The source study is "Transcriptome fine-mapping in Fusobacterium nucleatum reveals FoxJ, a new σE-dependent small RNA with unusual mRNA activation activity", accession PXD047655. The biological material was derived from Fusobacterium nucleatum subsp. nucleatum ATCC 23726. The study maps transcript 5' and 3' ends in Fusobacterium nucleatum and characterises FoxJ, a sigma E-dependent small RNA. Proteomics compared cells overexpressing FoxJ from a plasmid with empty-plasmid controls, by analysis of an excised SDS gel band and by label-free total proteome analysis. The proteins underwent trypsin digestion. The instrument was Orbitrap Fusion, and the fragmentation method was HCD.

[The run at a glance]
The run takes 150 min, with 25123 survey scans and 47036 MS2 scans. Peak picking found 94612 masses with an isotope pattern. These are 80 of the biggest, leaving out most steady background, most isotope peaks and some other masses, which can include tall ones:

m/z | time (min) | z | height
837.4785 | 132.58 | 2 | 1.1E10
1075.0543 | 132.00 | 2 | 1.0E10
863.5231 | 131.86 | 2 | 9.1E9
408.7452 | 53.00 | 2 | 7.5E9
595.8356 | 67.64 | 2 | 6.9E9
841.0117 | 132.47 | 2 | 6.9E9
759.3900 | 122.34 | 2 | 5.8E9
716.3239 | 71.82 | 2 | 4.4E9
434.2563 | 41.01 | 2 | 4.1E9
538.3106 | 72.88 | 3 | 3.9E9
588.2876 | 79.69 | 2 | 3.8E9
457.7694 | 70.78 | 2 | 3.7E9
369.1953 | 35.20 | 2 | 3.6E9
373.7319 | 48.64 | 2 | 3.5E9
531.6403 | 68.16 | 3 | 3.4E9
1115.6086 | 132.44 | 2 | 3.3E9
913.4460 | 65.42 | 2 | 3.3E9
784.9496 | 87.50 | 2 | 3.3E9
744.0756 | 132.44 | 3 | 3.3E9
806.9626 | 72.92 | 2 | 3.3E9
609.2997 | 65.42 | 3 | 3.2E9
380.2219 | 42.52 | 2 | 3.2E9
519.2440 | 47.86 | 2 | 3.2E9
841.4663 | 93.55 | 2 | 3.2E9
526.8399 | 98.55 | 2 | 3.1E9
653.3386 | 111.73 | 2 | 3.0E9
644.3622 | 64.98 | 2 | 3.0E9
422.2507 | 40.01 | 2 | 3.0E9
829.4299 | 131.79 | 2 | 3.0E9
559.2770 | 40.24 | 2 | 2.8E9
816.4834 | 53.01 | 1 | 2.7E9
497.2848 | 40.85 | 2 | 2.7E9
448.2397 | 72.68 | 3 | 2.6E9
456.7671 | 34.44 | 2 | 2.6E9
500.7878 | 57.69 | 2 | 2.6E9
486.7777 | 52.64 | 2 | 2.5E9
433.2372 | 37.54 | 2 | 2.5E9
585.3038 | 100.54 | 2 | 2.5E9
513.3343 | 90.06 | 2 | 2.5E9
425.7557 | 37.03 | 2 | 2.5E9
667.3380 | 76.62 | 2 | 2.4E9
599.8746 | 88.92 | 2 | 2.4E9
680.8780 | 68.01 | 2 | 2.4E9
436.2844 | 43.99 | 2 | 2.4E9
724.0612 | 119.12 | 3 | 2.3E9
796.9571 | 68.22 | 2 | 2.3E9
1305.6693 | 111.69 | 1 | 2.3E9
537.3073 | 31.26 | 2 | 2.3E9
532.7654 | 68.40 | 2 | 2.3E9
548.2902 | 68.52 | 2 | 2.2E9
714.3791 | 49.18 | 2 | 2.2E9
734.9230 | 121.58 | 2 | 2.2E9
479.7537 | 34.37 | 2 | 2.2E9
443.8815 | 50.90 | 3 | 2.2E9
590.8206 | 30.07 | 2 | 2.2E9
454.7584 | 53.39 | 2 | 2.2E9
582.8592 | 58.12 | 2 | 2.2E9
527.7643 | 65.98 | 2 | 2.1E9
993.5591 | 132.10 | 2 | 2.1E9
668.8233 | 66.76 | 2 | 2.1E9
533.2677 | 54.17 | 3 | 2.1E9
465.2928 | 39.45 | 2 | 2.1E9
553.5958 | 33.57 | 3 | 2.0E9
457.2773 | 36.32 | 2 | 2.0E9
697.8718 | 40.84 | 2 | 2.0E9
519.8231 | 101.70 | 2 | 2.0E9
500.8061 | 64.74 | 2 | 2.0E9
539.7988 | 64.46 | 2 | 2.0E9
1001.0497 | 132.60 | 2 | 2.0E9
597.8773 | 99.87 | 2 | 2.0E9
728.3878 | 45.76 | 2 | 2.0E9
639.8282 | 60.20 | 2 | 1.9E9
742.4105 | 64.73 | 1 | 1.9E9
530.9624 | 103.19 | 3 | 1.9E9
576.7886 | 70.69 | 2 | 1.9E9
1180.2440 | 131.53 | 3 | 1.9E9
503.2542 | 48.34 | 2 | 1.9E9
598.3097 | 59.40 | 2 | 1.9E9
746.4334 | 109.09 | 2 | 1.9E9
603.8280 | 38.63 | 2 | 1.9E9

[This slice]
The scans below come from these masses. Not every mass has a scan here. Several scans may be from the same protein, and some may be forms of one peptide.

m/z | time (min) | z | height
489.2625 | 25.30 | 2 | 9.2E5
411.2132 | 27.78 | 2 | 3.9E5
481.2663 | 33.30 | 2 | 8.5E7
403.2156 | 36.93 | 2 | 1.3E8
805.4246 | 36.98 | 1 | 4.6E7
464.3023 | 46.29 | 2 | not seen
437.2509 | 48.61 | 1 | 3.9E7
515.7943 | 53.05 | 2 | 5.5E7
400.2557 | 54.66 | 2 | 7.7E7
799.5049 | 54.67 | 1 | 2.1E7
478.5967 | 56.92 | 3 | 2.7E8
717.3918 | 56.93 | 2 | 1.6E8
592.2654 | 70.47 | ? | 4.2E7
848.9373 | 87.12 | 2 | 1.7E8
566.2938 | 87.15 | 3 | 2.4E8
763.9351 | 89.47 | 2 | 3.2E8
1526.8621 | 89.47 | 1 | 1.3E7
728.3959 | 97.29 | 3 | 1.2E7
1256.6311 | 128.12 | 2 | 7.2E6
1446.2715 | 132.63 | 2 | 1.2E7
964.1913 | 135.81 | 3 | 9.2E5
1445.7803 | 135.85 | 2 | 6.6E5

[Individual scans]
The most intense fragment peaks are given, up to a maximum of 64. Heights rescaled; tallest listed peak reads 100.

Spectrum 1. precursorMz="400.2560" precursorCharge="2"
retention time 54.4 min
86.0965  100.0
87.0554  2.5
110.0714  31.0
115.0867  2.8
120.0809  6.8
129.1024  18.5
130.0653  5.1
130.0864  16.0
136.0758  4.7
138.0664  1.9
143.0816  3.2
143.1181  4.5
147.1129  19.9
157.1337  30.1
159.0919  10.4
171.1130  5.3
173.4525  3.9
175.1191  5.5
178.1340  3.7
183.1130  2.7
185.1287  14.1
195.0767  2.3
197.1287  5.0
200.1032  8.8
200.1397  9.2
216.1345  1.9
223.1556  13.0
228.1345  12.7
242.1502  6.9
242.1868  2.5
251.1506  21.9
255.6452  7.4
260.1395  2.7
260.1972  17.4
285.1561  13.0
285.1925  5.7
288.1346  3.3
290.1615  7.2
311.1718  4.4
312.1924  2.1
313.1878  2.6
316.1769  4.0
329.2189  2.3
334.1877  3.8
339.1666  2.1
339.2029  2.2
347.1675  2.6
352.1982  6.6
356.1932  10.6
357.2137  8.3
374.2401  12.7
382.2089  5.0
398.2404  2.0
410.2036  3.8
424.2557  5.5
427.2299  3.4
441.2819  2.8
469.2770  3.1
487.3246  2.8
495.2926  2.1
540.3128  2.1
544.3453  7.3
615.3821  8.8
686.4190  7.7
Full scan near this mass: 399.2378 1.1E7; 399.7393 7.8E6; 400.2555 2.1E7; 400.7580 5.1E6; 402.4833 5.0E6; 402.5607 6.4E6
Annotation: 147.1129 = y1 | 260.1972 = y2 | 374.2401 = y3 | 487.3246 = y4 | 544.3453 = y5 | 615.3821 = y6 | 686.4190 = y7 | 185.1287 = b2 | 313.1878 = b4 | 540.3128 = b6 | 129.1024 = y1-H2O | 130.0864 = y1-NH3 | 242.1868 = y2-H2O | 357.2137 = y3-NH3 | 157.1337 = a2 | 285.1925 = a4 | 115.0867 = internal-AA-CO | 143.0816 = internal-AA | 143.1181 = internal-GL-CO | 171.1130 = internal-GL | 200.1032 = internal-AAG | 200.1397 = internal-LN-CO | 228.1345 = internal-LN | 242.1502 = internal-AGL | 285.1561 = internal-GLN | 356.1932 = internal-AGLN | 398.2404 = internal-GLNL | 86.0965 = immonium L/I | 87.0554 = immonium N
Assignment: IAAGLNLK (99%)

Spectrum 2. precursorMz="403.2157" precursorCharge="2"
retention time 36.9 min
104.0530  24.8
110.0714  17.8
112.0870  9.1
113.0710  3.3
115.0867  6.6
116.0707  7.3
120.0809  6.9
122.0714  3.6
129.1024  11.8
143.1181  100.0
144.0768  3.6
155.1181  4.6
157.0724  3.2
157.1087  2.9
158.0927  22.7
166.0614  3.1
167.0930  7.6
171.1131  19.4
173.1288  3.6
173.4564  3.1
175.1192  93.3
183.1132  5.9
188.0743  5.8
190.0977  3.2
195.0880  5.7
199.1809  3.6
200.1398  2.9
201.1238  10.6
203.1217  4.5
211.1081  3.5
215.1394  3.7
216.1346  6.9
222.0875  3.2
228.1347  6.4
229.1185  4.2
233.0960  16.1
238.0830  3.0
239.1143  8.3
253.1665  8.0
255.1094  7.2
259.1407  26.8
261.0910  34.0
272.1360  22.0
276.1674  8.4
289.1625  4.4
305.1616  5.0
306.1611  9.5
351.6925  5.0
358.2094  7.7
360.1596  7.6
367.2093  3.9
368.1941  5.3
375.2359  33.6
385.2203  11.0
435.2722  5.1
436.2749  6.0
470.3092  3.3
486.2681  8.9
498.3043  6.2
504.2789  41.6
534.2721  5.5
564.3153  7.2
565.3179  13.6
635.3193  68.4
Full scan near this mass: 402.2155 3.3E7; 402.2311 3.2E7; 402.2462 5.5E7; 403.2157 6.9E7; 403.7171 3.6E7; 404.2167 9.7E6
Annotation: 175.1192 = y1 | 276.1674 = y2 | 375.2359 = y3 | 504.2789 = y4 | 635.3193 = y5 | 171.1131 = b2 | 157.1087 = y1-H2O | 158.0927 = y1-NH3 | 259.1407 = y2-NH3 | 358.2094 = y3-NH3 | 486.2681 = y4-H2O | 143.1181 = a2 | 173.1288 = internal-VT-CO | 183.1132 = internal-VT-H2O | 201.1238 = internal-VT | 211.1081 = internal-EV-H2O | 229.1185 = internal-EV | 233.0960 = internal-ME-CO | 261.0910 = internal-ME | 360.1596 = internal-VME | 104.0530 = immonium M | 112.0870 = immonium R-NH3
Assignment: AVMEVTR (99%)

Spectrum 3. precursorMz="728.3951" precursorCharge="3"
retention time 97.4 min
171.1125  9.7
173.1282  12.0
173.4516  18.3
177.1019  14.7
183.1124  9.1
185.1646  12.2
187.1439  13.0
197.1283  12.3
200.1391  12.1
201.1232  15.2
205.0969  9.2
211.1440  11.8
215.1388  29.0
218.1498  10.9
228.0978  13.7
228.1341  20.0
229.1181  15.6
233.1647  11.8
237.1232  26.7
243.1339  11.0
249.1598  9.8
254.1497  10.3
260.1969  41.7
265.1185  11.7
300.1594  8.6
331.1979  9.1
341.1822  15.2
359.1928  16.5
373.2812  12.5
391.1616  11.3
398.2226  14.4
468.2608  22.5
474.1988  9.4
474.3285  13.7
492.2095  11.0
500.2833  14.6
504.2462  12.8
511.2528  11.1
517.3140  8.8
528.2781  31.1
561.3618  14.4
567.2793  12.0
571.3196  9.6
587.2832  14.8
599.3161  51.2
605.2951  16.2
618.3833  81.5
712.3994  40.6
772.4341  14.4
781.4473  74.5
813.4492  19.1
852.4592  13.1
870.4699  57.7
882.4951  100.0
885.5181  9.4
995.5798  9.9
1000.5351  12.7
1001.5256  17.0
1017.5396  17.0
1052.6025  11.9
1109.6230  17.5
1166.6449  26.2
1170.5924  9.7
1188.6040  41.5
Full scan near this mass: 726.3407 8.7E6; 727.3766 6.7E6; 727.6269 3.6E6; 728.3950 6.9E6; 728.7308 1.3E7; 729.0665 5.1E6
Annotation: 260.1969 = y2 | 373.2812 = y3 | 187.1439 = y3++ | 474.3285 = y4 | 561.3618 = y5 | 618.3833 = y6 | 781.4473 = y7 | 882.4951 = y8 | 995.5798 = y9 | 1052.6025 = y10 | 1109.6230 = y11 | 1166.6449 = y12 | 528.2781 = b5 | 599.3161 = b6 | 300.1594 = b6++ | 712.3994 = b7 | 813.4492 = b8 | 870.4699 = b9 | 1017.5396 = b10 | 1188.6040 = b13 | 511.2528 = b5-NH3 | 398.2226 = b8-H2O++ | 852.4592 = b9-H2O | 1170.5924 = b13-H2O | 500.2833 = a5 | 571.3196 = a6 | 171.1125 = internal-GL | 177.1019 = internal-GF-CO | 197.1283 = internal-LT-H2O | 200.1391 = internal-NI-CO | 205.0969 = internal-GF | 215.1388 = internal-LT | 228.1341 = internal-NI | 237.1232 = internal-TY-CO | 265.1185 = internal-TY | 359.1928 = internal-GSTI
Assignment: KGDNIALTGFGGGLTYGSTIIK (99%)

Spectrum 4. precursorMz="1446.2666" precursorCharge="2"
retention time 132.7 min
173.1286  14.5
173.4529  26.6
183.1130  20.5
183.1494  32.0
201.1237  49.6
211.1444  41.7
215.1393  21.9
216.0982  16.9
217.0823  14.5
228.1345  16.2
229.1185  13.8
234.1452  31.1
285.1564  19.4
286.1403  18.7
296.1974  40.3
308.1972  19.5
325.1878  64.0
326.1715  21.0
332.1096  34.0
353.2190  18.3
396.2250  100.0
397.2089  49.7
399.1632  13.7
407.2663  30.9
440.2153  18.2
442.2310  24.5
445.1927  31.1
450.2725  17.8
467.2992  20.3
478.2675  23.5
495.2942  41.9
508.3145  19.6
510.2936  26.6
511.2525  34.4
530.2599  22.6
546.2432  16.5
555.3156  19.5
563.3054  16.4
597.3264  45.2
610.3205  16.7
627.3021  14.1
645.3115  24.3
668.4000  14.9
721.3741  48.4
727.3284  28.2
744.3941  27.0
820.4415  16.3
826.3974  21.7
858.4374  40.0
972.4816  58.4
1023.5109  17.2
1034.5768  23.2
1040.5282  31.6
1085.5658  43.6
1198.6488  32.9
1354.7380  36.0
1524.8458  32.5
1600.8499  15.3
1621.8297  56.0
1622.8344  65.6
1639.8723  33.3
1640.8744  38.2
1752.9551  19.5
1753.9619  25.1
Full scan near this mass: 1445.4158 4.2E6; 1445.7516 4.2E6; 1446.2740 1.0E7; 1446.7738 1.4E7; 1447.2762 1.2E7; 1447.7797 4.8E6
Annotation: 234.1452 = y2 | 397.2089 = y3 | 510.2936 = y4 | 597.3264 = y5 | 744.3941 = y6 | 858.4374 = y7 | 972.4816 = y8 | 1085.5658 = y9 | 1198.6488 = y10 | 1354.7380 = y12 | 1524.8458 = y14 | 1639.8723 = y15 | 820.4415 = y15++ | 1752.9551 = y16 | 201.1237 = b2 | 645.3115 = b6 | 1040.5282 = b10 | 1622.8344 = y15-NH3 | 183.1130 = b2-H2O | 296.1974 = b3-H2O | 627.3021 = b6-H2O | 1023.5109 = b10-NH3 | 173.1286 = a2 | 183.1494 = internal-PL-CO | 211.1444 = internal-PL | 215.1393 = internal-TI | 217.0823 = internal-SE | 228.1345 = internal-LN | 229.1185 = internal-IN[Deamidated] | 285.1564 = internal-NAV | 286.1403 = internal-IN[Deamidated]G | 325.1878 = internal-PLN | 326.1715 = internal-DPL | 332.1096 = internal-SED | 396.2250 = internal-PLNA | 440.2153 = internal-DPLN | 445.1927 = internal-ISED | 495.2942 = internal-PLNAV | 511.2525 = internal-FSLY | 1640.8744 = y15 iso1 | 1753.9619 = y16 iso1
Assignment: VTISEDPLNAVIN[Deamidated]GIGVLLNNFSLYSK (99%)

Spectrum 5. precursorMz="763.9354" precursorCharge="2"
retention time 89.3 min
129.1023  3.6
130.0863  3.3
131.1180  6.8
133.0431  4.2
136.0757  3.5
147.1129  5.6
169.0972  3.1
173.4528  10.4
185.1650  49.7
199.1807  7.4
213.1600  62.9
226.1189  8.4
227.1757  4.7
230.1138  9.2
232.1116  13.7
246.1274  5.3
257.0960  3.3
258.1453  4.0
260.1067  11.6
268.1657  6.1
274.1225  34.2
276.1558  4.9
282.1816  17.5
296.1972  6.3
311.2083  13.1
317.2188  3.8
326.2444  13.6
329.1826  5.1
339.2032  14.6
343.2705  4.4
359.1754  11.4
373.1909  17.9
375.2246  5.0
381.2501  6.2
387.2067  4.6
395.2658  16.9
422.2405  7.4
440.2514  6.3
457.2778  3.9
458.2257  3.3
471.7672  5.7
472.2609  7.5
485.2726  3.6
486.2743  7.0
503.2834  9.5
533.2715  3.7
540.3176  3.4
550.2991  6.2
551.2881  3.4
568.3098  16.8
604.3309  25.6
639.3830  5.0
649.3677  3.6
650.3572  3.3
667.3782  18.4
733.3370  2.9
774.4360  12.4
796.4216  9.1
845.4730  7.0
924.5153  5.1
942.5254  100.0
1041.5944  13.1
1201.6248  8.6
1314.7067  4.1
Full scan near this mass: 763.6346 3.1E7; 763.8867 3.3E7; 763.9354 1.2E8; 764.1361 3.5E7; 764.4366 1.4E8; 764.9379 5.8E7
Annotation: 147.1129 = y1 | 276.1558 = y2 | 375.2246 = y3 | 503.2834 = y4 | 604.3309 = y5 | 774.4360 = y7 | 845.4730 = y8 | 942.5254 = y9 | 471.7672 = y9++ | 1041.5944 = y10 | 1201.6248 = y11 | 1314.7067 = y12 | 213.1600 = b2 | 326.2444 = b3 | 486.2743 = b4 | 129.1023 = y1-H2O | 130.0863 = y1-NH3 | 258.1453 = y2-H2O | 485.2726 = y4-H2O | 924.5153 = y9-H2O | 185.1650 = a2 | 169.0972 = internal-PA | 199.1807 = internal-II-CO | 226.1189 = internal-PAG | 227.1757 = internal-II | 230.1138 = internal-TQ | 232.1116 = internal-C[Carbamidomethyl]V-CO | 246.1274 = internal-IC[Carbamidomethyl]-CO | 260.1067 = internal-C[Carbamidomethyl]V | 268.1657 = internal-VPA | 274.1225 = internal-IC[Carbamidomethyl] | 329.1826 = internal-TQV | 339.2032 = internal-PAGI | 373.1909 = internal-IC[Carbamidomethyl]V | 387.2067 = internal-IIC[Carbamidomethyl] | 440.2514 = internal-PAGIT | 458.2257 = internal-TQVE | 568.3098 = internal-PAGITQ | 133.0431 = immonium C(cam)
Assignment: VIIC[Carbamidomethyl]VPAGITQVEK (99%)

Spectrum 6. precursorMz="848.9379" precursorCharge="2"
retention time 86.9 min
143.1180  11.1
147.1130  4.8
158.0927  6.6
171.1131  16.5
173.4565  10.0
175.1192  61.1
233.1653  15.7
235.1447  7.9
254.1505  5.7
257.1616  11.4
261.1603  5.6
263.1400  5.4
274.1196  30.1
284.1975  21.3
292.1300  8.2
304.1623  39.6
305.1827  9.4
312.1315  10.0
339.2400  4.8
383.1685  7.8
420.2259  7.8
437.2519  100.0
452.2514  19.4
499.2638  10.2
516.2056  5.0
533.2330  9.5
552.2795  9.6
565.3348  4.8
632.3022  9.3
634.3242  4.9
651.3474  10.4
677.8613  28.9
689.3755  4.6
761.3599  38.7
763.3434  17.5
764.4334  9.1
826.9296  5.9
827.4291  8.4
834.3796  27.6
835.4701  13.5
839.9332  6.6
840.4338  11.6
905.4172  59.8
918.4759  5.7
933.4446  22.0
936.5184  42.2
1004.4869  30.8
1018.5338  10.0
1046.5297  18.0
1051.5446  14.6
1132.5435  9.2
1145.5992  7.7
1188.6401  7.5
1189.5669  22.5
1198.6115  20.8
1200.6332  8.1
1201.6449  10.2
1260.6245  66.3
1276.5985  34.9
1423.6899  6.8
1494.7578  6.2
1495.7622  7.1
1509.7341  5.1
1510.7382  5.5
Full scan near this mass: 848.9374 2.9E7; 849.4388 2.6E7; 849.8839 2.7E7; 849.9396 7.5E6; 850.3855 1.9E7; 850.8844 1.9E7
Annotation: 175.1192 = y1 | 437.2519 = y3 | 552.2795 = y4 | 651.3474 = y5 | 764.4334 = y6 | 835.4701 = y7 | 936.5184 = y8 | 1051.5446 = y9 | 1198.6115 = y10 | 677.8613 = y11++ | 171.1131 = b2 | 499.2638 = b5 | 761.3599 = b7 | 933.4446 = b9 | 1046.5297 = b10 | 1145.5992 = b11 | 1260.6245 = b12 | 1423.6899 = b13 | 158.0927 = y1-NH3 | 257.1616 = y2-NH3 | 420.2259 = y3-NH3 | 634.3242 = y5-NH3 | 1509.7341 = y13-NH3 | 143.1180 = a2 | 1018.5338 = a10 | 839.9332 = parent-H2O++ | 235.1447 = internal-YV-CO | 263.1400 = internal-YV | 284.1975 = internal-AIV | 840.4338 = parent-H2O++ iso1 | 1510.7382 = y13-NH3 iso1
Assignment: VAGDRFDTAIVDYVR (99%)
Another precursor seems to contribute: GSFMSGQVAAMVNDER/2 at m/z 849.88, with 292.1300 = b3 | 304.1623 = y2 | 533.2330 = y4 | 632.3022 = y5 | 763.3434 = y6 | 834.3796 = y7 | 905.4172 = y8 | 1004.4869 = y9 | 1132.5435 = y10 | 1189.5669 = y11 | 1276.5985 = y12

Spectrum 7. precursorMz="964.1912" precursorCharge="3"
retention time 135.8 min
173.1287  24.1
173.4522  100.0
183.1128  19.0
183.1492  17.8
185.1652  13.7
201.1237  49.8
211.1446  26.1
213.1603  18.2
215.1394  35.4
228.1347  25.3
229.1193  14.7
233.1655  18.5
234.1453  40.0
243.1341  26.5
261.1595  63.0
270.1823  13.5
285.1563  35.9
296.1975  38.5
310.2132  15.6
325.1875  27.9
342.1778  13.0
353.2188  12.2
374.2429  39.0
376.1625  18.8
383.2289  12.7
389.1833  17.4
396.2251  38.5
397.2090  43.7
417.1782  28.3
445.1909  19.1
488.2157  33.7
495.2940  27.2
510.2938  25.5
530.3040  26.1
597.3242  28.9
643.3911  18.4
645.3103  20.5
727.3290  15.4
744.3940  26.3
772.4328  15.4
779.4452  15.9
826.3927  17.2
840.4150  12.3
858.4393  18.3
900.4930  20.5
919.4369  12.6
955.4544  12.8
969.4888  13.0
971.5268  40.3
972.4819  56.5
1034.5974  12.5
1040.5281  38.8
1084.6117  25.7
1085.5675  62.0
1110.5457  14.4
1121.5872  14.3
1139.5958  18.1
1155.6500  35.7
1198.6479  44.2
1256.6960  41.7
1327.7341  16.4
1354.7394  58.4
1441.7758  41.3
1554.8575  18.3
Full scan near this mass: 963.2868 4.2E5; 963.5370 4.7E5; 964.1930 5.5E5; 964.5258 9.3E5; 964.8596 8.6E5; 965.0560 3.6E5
Compared with scan 4, the neutral mass is about 0.97 Da lighter. Shared peaks include scan 4's y4, y5, y6, y7, y8, y9, y10 and y12.
Annotation: 234.1453 = y2 | 397.2090 = y3 | 510.2938 = y4 | 597.3242 = y5 | 744.3940 = y6 | 858.4393 = y7 | 972.4819 = y8 | 1085.5675 = y9 | 1198.6479 = y10 | 1354.7394 = y12 | 201.1237 = b2 | 645.3103 = b6 | 969.4888 = b9 | 1040.5281 = b10 | 1139.5958 = b11 | 955.4544 = y8-NH3 | 183.1128 = b2-H2O | 296.1975 = b3-H2O | 383.2289 = b4-H2O | 1121.5872 = b11-H2O | 173.1287 = a2 | 228.1347 = internal-GIG | 270.1823 = internal-IGV | 285.1563 = internal-NAV | 325.1875 = internal-PLN | 342.1778 = internal-LNN | 376.1625 = internal-NNF | 396.2251 = internal-PLNA | 445.1909 = internal-ISED | 495.2940 = internal-PLNAV
Assignment: VTISEDPLNAVINGIGVLLNNFSLYSK (99%)
Another precursor seems to contribute: LFIINATALAQEIGLGQR/2 at m/z 964.55, with 261.1595 = b2 | 374.2429 = b3 | 530.3040 = y5 | 643.3911 = y6 | 772.4328 = y7 | 900.4930 = y8 | 971.5268 = y9 | 1084.6117 = y10 | 1155.6500 = y11 | 1256.6960 = y12 | 1327.7341 = y13 | 1441.7758 = y14 | 1554.8575 = y15

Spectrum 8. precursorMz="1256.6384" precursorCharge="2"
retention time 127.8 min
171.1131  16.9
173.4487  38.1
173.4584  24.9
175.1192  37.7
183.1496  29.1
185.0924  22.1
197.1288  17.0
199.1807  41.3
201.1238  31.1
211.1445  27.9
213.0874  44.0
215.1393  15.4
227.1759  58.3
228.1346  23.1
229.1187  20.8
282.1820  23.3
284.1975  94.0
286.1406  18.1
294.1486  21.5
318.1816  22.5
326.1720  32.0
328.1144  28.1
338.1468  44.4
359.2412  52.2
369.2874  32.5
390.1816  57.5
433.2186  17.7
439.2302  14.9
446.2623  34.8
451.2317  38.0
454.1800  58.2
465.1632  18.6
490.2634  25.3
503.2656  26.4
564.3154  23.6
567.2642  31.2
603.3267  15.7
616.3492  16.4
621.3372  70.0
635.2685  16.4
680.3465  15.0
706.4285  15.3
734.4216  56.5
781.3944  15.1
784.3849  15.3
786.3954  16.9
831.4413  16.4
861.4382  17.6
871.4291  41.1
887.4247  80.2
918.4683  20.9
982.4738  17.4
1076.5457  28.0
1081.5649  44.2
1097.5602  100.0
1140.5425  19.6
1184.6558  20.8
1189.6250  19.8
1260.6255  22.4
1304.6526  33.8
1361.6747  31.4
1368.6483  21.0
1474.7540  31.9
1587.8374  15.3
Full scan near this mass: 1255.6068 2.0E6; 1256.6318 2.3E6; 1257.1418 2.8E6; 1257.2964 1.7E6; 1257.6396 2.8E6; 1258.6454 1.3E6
Annotation: 294.1486 = y2 | 454.1800 = y3 | 567.2642 = y4 | 680.3465 = y5 | 781.3944 = y6 | 982.4738 = y8 | 1140.5425 = y10 | 1368.6483 = y12 | 227.1759 = b2 | 284.1975 = b3 | 861.4382 = b8 | 390.1816 = y3-CH4SO | 503.2656 = y4-CH4SO | 616.3492 = y5-CH4SO | 831.4413 = y7-CH4SO | 918.4683 = y8-CH4SO | 1076.5457 = y10-CH4SO | 1189.6250 = y11-CH4SO | 1304.6526 = y12-CH4SO | 1474.7540 = y14-CH4SO | 1587.8374 = y15-CH4SO | 199.1807 = a2 | 286.1406 = internal-DLG | 318.1816 = internal-GIF | 465.1632 = internal-FSDD
Assignment: LLGIFSDDLGIDLGTSNTLIC[Carbamidomethyl]M[Oxidation]K (50%); alternatively ILGIFSDDLGIDLGTSNTLIC[Carbamidomethyl]M[Oxidation]K (50%)
The sequence fits with Ile and with Leu.

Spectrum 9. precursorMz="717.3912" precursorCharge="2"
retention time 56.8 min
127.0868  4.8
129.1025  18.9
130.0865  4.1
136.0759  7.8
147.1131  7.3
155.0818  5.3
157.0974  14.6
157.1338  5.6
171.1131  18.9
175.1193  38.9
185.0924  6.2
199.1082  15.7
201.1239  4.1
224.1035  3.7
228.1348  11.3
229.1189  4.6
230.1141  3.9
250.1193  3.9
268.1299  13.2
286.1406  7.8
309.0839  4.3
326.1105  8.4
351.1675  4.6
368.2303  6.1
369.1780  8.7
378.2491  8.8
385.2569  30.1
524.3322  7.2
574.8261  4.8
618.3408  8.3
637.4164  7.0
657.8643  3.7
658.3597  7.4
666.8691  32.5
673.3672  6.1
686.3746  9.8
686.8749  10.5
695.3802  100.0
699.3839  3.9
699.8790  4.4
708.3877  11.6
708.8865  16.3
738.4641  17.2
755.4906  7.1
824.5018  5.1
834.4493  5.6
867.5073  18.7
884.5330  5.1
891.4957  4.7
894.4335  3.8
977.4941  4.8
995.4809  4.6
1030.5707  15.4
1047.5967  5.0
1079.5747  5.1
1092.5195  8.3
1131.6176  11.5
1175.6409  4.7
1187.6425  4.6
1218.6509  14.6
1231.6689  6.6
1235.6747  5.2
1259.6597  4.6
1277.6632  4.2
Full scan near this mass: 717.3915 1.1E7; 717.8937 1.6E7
Annotation: 175.1193 = y1 | 385.2569 = y3 | 755.4906 = y6 | 378.2491 = y6++ | 884.5330 = y7 | 1047.5967 = y8 | 574.8261 = y9++ | 1235.6747 = y10 | 618.3408 = y10++ | 666.8691 = y11++ | 199.1082 = b2 | 286.1406 = b3 | 1259.6597 = b11 | 368.2303 = y3-NH3 | 524.3322 = y4-NH3 | 637.4164 = y5-NH3 | 738.4641 = y6-NH3 | 867.5073 = y7-NH3 | 1030.5707 = y8-NH3 | 1131.6176 = y9-NH3 | 1218.6509 = y10-NH3 | 657.8643 = y11-H2O++ | 658.3597 = y11-NH3++ | 268.1299 = b3-H2O | 369.1780 = b4-H2O | 171.1131 = a2 | 1231.6689 = a11 | 708.3877 = parent-H2O++ | 157.0974 = internal-PS-CO | 185.0924 = internal-PS | 136.0759 = immonium Y | 708.8865 = parent-H2O++ iso1
Assignment: TPSTYETIRPLR (99%)

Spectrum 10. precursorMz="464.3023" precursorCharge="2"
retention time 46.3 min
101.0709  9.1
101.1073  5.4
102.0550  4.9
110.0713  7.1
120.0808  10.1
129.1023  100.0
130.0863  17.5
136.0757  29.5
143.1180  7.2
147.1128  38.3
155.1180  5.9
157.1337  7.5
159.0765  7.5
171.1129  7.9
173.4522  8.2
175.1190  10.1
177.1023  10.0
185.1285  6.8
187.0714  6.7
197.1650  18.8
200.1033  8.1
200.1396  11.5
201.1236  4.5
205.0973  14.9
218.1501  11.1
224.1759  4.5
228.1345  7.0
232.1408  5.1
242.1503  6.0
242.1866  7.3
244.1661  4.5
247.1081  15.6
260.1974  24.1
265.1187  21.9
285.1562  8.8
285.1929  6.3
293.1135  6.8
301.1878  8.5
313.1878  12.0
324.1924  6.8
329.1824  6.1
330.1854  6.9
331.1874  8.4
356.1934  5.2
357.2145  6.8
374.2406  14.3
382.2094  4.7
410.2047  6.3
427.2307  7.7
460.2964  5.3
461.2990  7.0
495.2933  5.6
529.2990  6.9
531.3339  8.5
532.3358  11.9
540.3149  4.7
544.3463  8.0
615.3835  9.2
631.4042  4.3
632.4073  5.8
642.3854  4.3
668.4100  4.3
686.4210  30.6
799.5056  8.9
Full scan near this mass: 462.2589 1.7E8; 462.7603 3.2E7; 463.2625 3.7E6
Relative to scan 1, this peptide measures about 128.09 Da heavier. Shared peaks include that scan's y1, y2, y3, y5, y6 and y7. Shifted by that mass: that scan's b6 to 668.4100 (b7 here).
Annotation: 147.1128 = y1 | 260.1974 = y2 | 374.2406 = y3 | 244.1661 = y4++ | 544.3463 = y5 | 615.3835 = y6 | 686.4210 = y7 | 799.5056 = y8 | 242.1866 = b2 | 668.4100 = b7 | 129.1023 = y1-H2O | 130.0863 = y1-NH3 | 357.2145 = y3-NH3 | 224.1759 = b2-H2O | 101.1073 = a1 | 200.1033 = internal-AAG | 242.1503 = internal-AGL | 285.1562 = internal-GLN | 313.1878 = internal-IAAG | 356.1934 = internal-AGLN
Assignment: KIAAGLNLK (99%)

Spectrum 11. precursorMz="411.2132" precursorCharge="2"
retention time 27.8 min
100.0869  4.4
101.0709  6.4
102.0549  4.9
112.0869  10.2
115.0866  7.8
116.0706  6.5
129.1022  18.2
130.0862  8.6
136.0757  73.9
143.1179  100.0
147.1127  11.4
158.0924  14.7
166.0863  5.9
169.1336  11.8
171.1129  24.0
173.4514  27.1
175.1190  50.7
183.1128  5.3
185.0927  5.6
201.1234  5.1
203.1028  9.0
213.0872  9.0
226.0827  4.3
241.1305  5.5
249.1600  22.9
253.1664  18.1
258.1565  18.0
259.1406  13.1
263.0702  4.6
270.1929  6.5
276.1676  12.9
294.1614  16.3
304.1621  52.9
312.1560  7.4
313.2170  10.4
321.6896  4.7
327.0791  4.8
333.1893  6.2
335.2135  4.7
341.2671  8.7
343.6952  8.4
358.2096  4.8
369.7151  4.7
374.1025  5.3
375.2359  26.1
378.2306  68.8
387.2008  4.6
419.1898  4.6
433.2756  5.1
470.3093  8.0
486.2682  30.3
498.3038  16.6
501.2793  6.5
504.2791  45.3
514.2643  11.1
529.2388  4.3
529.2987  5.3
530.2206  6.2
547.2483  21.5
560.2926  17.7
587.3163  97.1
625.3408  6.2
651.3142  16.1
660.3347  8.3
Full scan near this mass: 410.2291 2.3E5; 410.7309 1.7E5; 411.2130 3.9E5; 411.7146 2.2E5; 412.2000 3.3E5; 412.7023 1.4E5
Relative to scan 2, the neutral mass is about 15.99 Da heavier. The peaks in common include scan 2's b2, y1, y2, y3 and y4. Shifted by that mass: scan 2's y5 to 651.3142.
Annotation: 175.1190 = y1 | 276.1676 = y2 | 375.2359 = y3 | 504.2791 = y4 | 651.3142 = y5 | 171.1129 = b2 | 158.0924 = y1-NH3 | 258.1565 = y2-H2O | 259.1406 = y2-NH3 | 358.2096 = y3-NH3 | 486.2682 = y4-H2O | 587.3163 = y5-CH4SO | 143.1179 = a2 | 102.0549 = immonium E | 112.0869 = immonium R-NH3
Assignment: AVM[Oxidation]EVTR (99%)

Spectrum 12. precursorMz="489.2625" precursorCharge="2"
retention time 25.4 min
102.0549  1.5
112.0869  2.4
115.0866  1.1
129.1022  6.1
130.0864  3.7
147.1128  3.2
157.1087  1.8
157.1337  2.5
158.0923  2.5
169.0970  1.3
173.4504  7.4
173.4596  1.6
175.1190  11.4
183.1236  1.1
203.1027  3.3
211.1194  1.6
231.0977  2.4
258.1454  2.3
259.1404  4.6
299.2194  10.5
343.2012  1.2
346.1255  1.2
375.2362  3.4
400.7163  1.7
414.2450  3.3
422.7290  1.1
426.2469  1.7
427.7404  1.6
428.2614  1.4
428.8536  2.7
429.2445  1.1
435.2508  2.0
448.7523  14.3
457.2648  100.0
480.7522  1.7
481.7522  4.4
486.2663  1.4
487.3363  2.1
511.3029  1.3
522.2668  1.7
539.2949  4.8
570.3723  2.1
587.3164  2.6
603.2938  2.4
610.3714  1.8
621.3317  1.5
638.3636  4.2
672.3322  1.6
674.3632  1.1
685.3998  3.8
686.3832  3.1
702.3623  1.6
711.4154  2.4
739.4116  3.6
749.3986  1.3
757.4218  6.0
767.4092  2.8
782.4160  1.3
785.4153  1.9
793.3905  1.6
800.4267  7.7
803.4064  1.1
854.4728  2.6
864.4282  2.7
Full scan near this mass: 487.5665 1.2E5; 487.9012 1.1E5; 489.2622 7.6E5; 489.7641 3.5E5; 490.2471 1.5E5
Annotation: 175.1190 = y1 | 375.2362 = y3 | 603.2938 = b5 | 702.3623 = b6 | 803.4064 = b7 | 157.1087 = y1-H2O | 158.0923 = y1-NH3 | 259.1404 = y2-NH3 | 486.2663 = y4-H2O | 587.3164 = y5-CH4SO | 686.3832 = y6-CH4SO | 757.4218 = y7-CH4SO | 211.1194 = b2-NH3 | 539.2949 = b5-CH4SO | 638.3636 = b6-CH4SO | 739.4116 = b7-CH4SO | 299.2194 = a3 | 674.3632 = a6 | 457.2648 = parent-CH4SO++ | 480.7522 = parent-NH3++ | 102.0549 = immonium E | 112.0869 = immonium R-NH3
Assignment: RAVM[Oxidation]EVTR (90%)

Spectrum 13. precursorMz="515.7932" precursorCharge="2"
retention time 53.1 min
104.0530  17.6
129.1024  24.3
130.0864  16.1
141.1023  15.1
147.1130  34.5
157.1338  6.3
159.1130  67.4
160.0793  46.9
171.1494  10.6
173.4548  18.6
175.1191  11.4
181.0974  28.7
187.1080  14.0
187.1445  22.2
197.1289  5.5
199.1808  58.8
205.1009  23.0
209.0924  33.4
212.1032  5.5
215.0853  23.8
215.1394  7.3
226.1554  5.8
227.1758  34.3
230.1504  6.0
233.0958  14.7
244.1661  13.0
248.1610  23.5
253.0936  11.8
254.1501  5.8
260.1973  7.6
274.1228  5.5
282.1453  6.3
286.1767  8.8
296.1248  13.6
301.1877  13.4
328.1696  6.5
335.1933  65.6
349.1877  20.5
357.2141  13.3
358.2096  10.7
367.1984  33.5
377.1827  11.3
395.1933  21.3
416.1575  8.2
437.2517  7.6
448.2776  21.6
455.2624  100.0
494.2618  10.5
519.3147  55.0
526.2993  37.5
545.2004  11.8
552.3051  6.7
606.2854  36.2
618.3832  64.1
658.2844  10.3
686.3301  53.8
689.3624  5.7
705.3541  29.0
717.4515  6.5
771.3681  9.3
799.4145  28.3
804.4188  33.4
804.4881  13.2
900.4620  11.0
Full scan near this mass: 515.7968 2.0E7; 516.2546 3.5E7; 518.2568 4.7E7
Annotation: 147.1130 = y1 | 248.1610 = y2 | 335.1933 = y3 | 448.2776 = y4 | 519.3147 = y5 | 618.3832 = y6 | 717.4515 = y7 | 804.4881 = y8 | 129.1024 = y1-H2O | 130.0864 = y1-NH3 | 230.1504 = y2-H2O | 209.0924 = b2-H2O | 296.1248 = b3-H2O | 395.1933 = b4-H2O | 494.2618 = b5-H2O | 286.1767 = internal-SVV | 357.2141 = internal-SVVA
Assignment: EPSVVAISTK (99%)
Another precursor seems to contribute: MTLC[Carbamidomethyl]APGGPK/2 at m/z 516.25, with 233.0958 = b2 | 244.1661 = y2 | 301.1877 = y3 | 358.2096 = y4 | 455.2624 = y5 | 526.2993 = y6 | 686.3301 = y7 | 799.4145 = y8 | 900.4620 = y9

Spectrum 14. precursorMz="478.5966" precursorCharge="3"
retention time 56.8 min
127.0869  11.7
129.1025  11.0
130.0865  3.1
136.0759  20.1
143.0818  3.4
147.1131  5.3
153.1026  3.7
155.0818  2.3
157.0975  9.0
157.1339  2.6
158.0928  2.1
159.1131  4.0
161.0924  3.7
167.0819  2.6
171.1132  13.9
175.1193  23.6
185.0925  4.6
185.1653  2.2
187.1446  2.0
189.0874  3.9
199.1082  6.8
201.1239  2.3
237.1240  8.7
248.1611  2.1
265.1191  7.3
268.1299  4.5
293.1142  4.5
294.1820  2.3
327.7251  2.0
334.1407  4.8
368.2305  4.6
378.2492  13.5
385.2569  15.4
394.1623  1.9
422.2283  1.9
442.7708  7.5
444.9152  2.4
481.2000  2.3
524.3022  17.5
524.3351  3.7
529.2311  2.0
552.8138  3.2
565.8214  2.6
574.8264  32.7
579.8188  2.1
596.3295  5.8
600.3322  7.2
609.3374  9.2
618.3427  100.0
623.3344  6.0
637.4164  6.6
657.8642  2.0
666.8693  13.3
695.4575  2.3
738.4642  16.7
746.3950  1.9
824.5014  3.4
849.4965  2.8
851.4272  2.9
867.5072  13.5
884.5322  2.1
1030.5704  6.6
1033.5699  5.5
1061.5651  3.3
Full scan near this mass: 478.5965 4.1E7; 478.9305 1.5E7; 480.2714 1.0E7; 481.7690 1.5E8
The same neutral mass as scan 9, in a different charge state and at about the same time. Shared peaks include that scan's b2, y1, y3, y6++, y7, y9++, y10++ and y11++.
Annotation: 175.1193 = y1 | 385.2569 = y3 | 327.7251 = y5++ | 378.2492 = y6++ | 884.5322 = y7 | 442.7708 = y7++ | 524.3022 = y8++ | 574.8264 = y9++ | 618.3427 = y10++ | 666.8693 = y11++ | 444.9152 = y11+++ | 199.1082 = b2 | 158.0928 = y1-NH3 | 368.2305 = y3-NH3 | 524.3351 = y4-NH3 | 637.4164 = y5-NH3 | 738.4642 = y6-NH3 | 867.5072 = y7-NH3 | 1030.5704 = y8-NH3 | 565.8214 = y9-H2O++ | 609.3374 = y10-H2O++ | 657.8642 = y11-H2O++ | 268.1299 = b3-H2O | 171.1132 = a2 | 157.0975 = internal-PS-CO | 161.0924 = internal-ST-CO | 167.0819 = internal-PS-H2O | 185.0925 = internal-PS | 189.0874 = internal-ST | 237.1240 = internal-TY-CO | 265.1191 = internal-TY | 293.1142 = internal-YE | 394.1623 = internal-TYE | 136.0759 = immonium Y
Assignment: TPSTYETIRPLR (99%)

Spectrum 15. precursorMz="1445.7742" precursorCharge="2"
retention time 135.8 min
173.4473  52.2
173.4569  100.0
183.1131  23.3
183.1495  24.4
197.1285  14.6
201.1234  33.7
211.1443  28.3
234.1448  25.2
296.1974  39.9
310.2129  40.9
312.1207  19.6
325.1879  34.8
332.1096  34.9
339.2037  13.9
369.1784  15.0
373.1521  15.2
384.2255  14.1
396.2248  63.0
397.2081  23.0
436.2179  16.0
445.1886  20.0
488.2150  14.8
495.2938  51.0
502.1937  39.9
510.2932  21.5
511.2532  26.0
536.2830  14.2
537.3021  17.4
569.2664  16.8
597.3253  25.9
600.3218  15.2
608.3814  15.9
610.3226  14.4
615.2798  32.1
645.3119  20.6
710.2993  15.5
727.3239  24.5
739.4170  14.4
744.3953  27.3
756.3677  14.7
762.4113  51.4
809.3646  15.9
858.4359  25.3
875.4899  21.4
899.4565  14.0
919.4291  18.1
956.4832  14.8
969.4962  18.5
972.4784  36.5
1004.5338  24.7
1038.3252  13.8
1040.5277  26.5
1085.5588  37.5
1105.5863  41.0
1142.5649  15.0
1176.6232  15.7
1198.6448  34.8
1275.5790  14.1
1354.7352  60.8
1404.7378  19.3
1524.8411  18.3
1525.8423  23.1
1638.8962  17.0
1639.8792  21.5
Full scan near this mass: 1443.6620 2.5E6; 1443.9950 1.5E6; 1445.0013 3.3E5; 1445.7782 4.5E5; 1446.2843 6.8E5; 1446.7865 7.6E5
The same neutral mass as scan 7, in a different charge state and at about the same time. Shared peaks include scan 7's y4, y5, y6, y7, y8, y9, y10 and y12.
Annotation: 234.1448 = y2 | 397.2081 = y3 | 510.2932 = y4 | 597.3253 = y5 | 744.3953 = y6 | 858.4359 = y7 | 972.4784 = y8 | 1085.5588 = y9 | 1198.6448 = y10 | 1354.7352 = y12 | 1524.8411 = y14 | 1638.8962 = y15 | 201.1234 = b2 | 645.3119 = b6 | 969.4962 = b9 | 1040.5277 = b10 | 183.1131 = b2-H2O | 296.1974 = b3-H2O | 325.1879 = internal-PLN | 332.1096 = internal-SED | 384.2255 = internal-VING | 396.2248 = internal-PLNA | 495.2938 = internal-PLNAV | 511.2532 = internal-FSLY | 1525.8423 = y14 iso1
Assignment: VTISEDPLNAVINGIGVLLNNFSLYSK (90%)

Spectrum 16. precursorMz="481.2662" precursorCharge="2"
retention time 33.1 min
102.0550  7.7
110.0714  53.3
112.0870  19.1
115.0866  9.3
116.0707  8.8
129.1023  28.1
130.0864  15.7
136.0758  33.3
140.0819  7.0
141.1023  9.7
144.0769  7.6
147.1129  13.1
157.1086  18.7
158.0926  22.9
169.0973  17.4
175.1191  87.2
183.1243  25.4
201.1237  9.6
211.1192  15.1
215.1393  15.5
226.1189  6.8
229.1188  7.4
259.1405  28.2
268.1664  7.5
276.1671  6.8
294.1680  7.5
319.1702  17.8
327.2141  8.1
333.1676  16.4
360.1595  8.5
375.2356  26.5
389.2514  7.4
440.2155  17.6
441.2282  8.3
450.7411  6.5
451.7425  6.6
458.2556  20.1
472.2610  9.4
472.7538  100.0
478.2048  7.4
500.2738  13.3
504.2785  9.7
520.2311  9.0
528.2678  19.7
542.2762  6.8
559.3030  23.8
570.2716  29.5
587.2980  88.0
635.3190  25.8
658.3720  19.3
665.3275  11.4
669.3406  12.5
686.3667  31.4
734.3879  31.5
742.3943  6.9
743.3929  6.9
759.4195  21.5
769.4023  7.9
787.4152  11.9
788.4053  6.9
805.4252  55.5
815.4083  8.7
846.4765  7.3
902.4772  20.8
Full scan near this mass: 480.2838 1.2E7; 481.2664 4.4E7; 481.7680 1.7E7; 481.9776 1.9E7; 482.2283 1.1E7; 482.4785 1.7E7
Compared with scan 12, this peptide measures about 15.99 Da lighter. The peaks in common include that scan's y1 and y3. Moved by the same mass: that scan's b5 to 587.2980, b6 to 686.3667, b7 to 787.4152.
Annotation: 175.1191 = y1 | 276.1671 = y2 | 375.2356 = y3 | 504.2785 = y4 | 635.3190 = y5 | 734.3879 = y6 | 805.4252 = y7 | 327.2141 = b3 | 458.2556 = b4 | 587.2980 = b5 | 686.3667 = b6 | 787.4152 = b7 | 157.1086 = y1-H2O | 158.0926 = y1-NH3 | 259.1405 = y2-NH3 | 788.4053 = y7-NH3 | 211.1192 = b2-NH3 | 441.2282 = b4-NH3 | 570.2716 = b5-NH3 | 669.3406 = b6-NH3 | 769.4023 = b7-H2O | 559.3030 = a5 | 658.3720 = a6 | 759.4195 = a7 | 472.2610 = parent-H2O++ | 472.7538 = parent-NH3++ | 201.1237 = internal-VT | 229.1188 = internal-EV | 360.1595 = internal-VME | 102.0550 = immonium E | 112.0870 = immonium R-NH3
Assignment: RAVMEVTR (99%)

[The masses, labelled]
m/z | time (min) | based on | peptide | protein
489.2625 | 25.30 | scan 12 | RAVM[Oxidation]EVTR | ppx
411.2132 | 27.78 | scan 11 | AVM[Oxidation]EVTR | ppx
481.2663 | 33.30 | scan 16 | RAVMEVTR | ppx
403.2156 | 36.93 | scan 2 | AVMEVTR | ppx
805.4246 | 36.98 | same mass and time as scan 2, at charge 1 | AVMEVTR | ppx
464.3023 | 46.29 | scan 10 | KIAAGLNLK | ppx
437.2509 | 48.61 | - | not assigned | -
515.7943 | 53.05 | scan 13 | EPSVVAISTK | ppx
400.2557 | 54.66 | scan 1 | IAAGLNLK | ppx
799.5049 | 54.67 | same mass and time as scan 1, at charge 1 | IAAGLNLK | ppx
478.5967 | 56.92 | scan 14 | TPSTYETIRPLR | ppx
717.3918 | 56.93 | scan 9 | TPSTYETIRPLR | ppx
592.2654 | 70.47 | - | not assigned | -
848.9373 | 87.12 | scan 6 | VAGDRFDTAIVDYVR | ppx
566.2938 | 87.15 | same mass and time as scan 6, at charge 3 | VAGDRFDTAIVDYVR | ppx
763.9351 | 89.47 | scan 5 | VIIC[Carbamidomethyl]VPAGITQVEK | ppx
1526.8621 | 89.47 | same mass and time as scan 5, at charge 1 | VIIC[Carbamidomethyl]VPAGITQVEK | ppx
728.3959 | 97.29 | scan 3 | KGDNIALTGFGGGLTYGSTIIK | fabH
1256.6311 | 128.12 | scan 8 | LLGIFSDDLGIDLGTSNTLIC[Carbamidomethyl]M[Oxidation]K (I or L uncertain) | ppx
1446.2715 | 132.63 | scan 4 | VTISEDPLNAVIN[Deamidated]GIGVLLNNFSLYSK | ppx
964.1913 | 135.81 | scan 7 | VTISEDPLNAVINGIGVLLNNFSLYSK | ppx
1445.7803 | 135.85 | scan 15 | VTISEDPLNAVINGIGVLLNNFSLYSK | ppx

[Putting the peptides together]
- Scans 1, 2, 4, 5, 6, 7, 8, 9, 10, 11, 12, 13, 14, 15 and 16: 10 peptides of Cell shape-determining protein MreB (ppx, D5RDX3). These scans cover residues 14-36, 44-53, 71-82, 114-135, 193-207 and 310-345 of its 354 residues.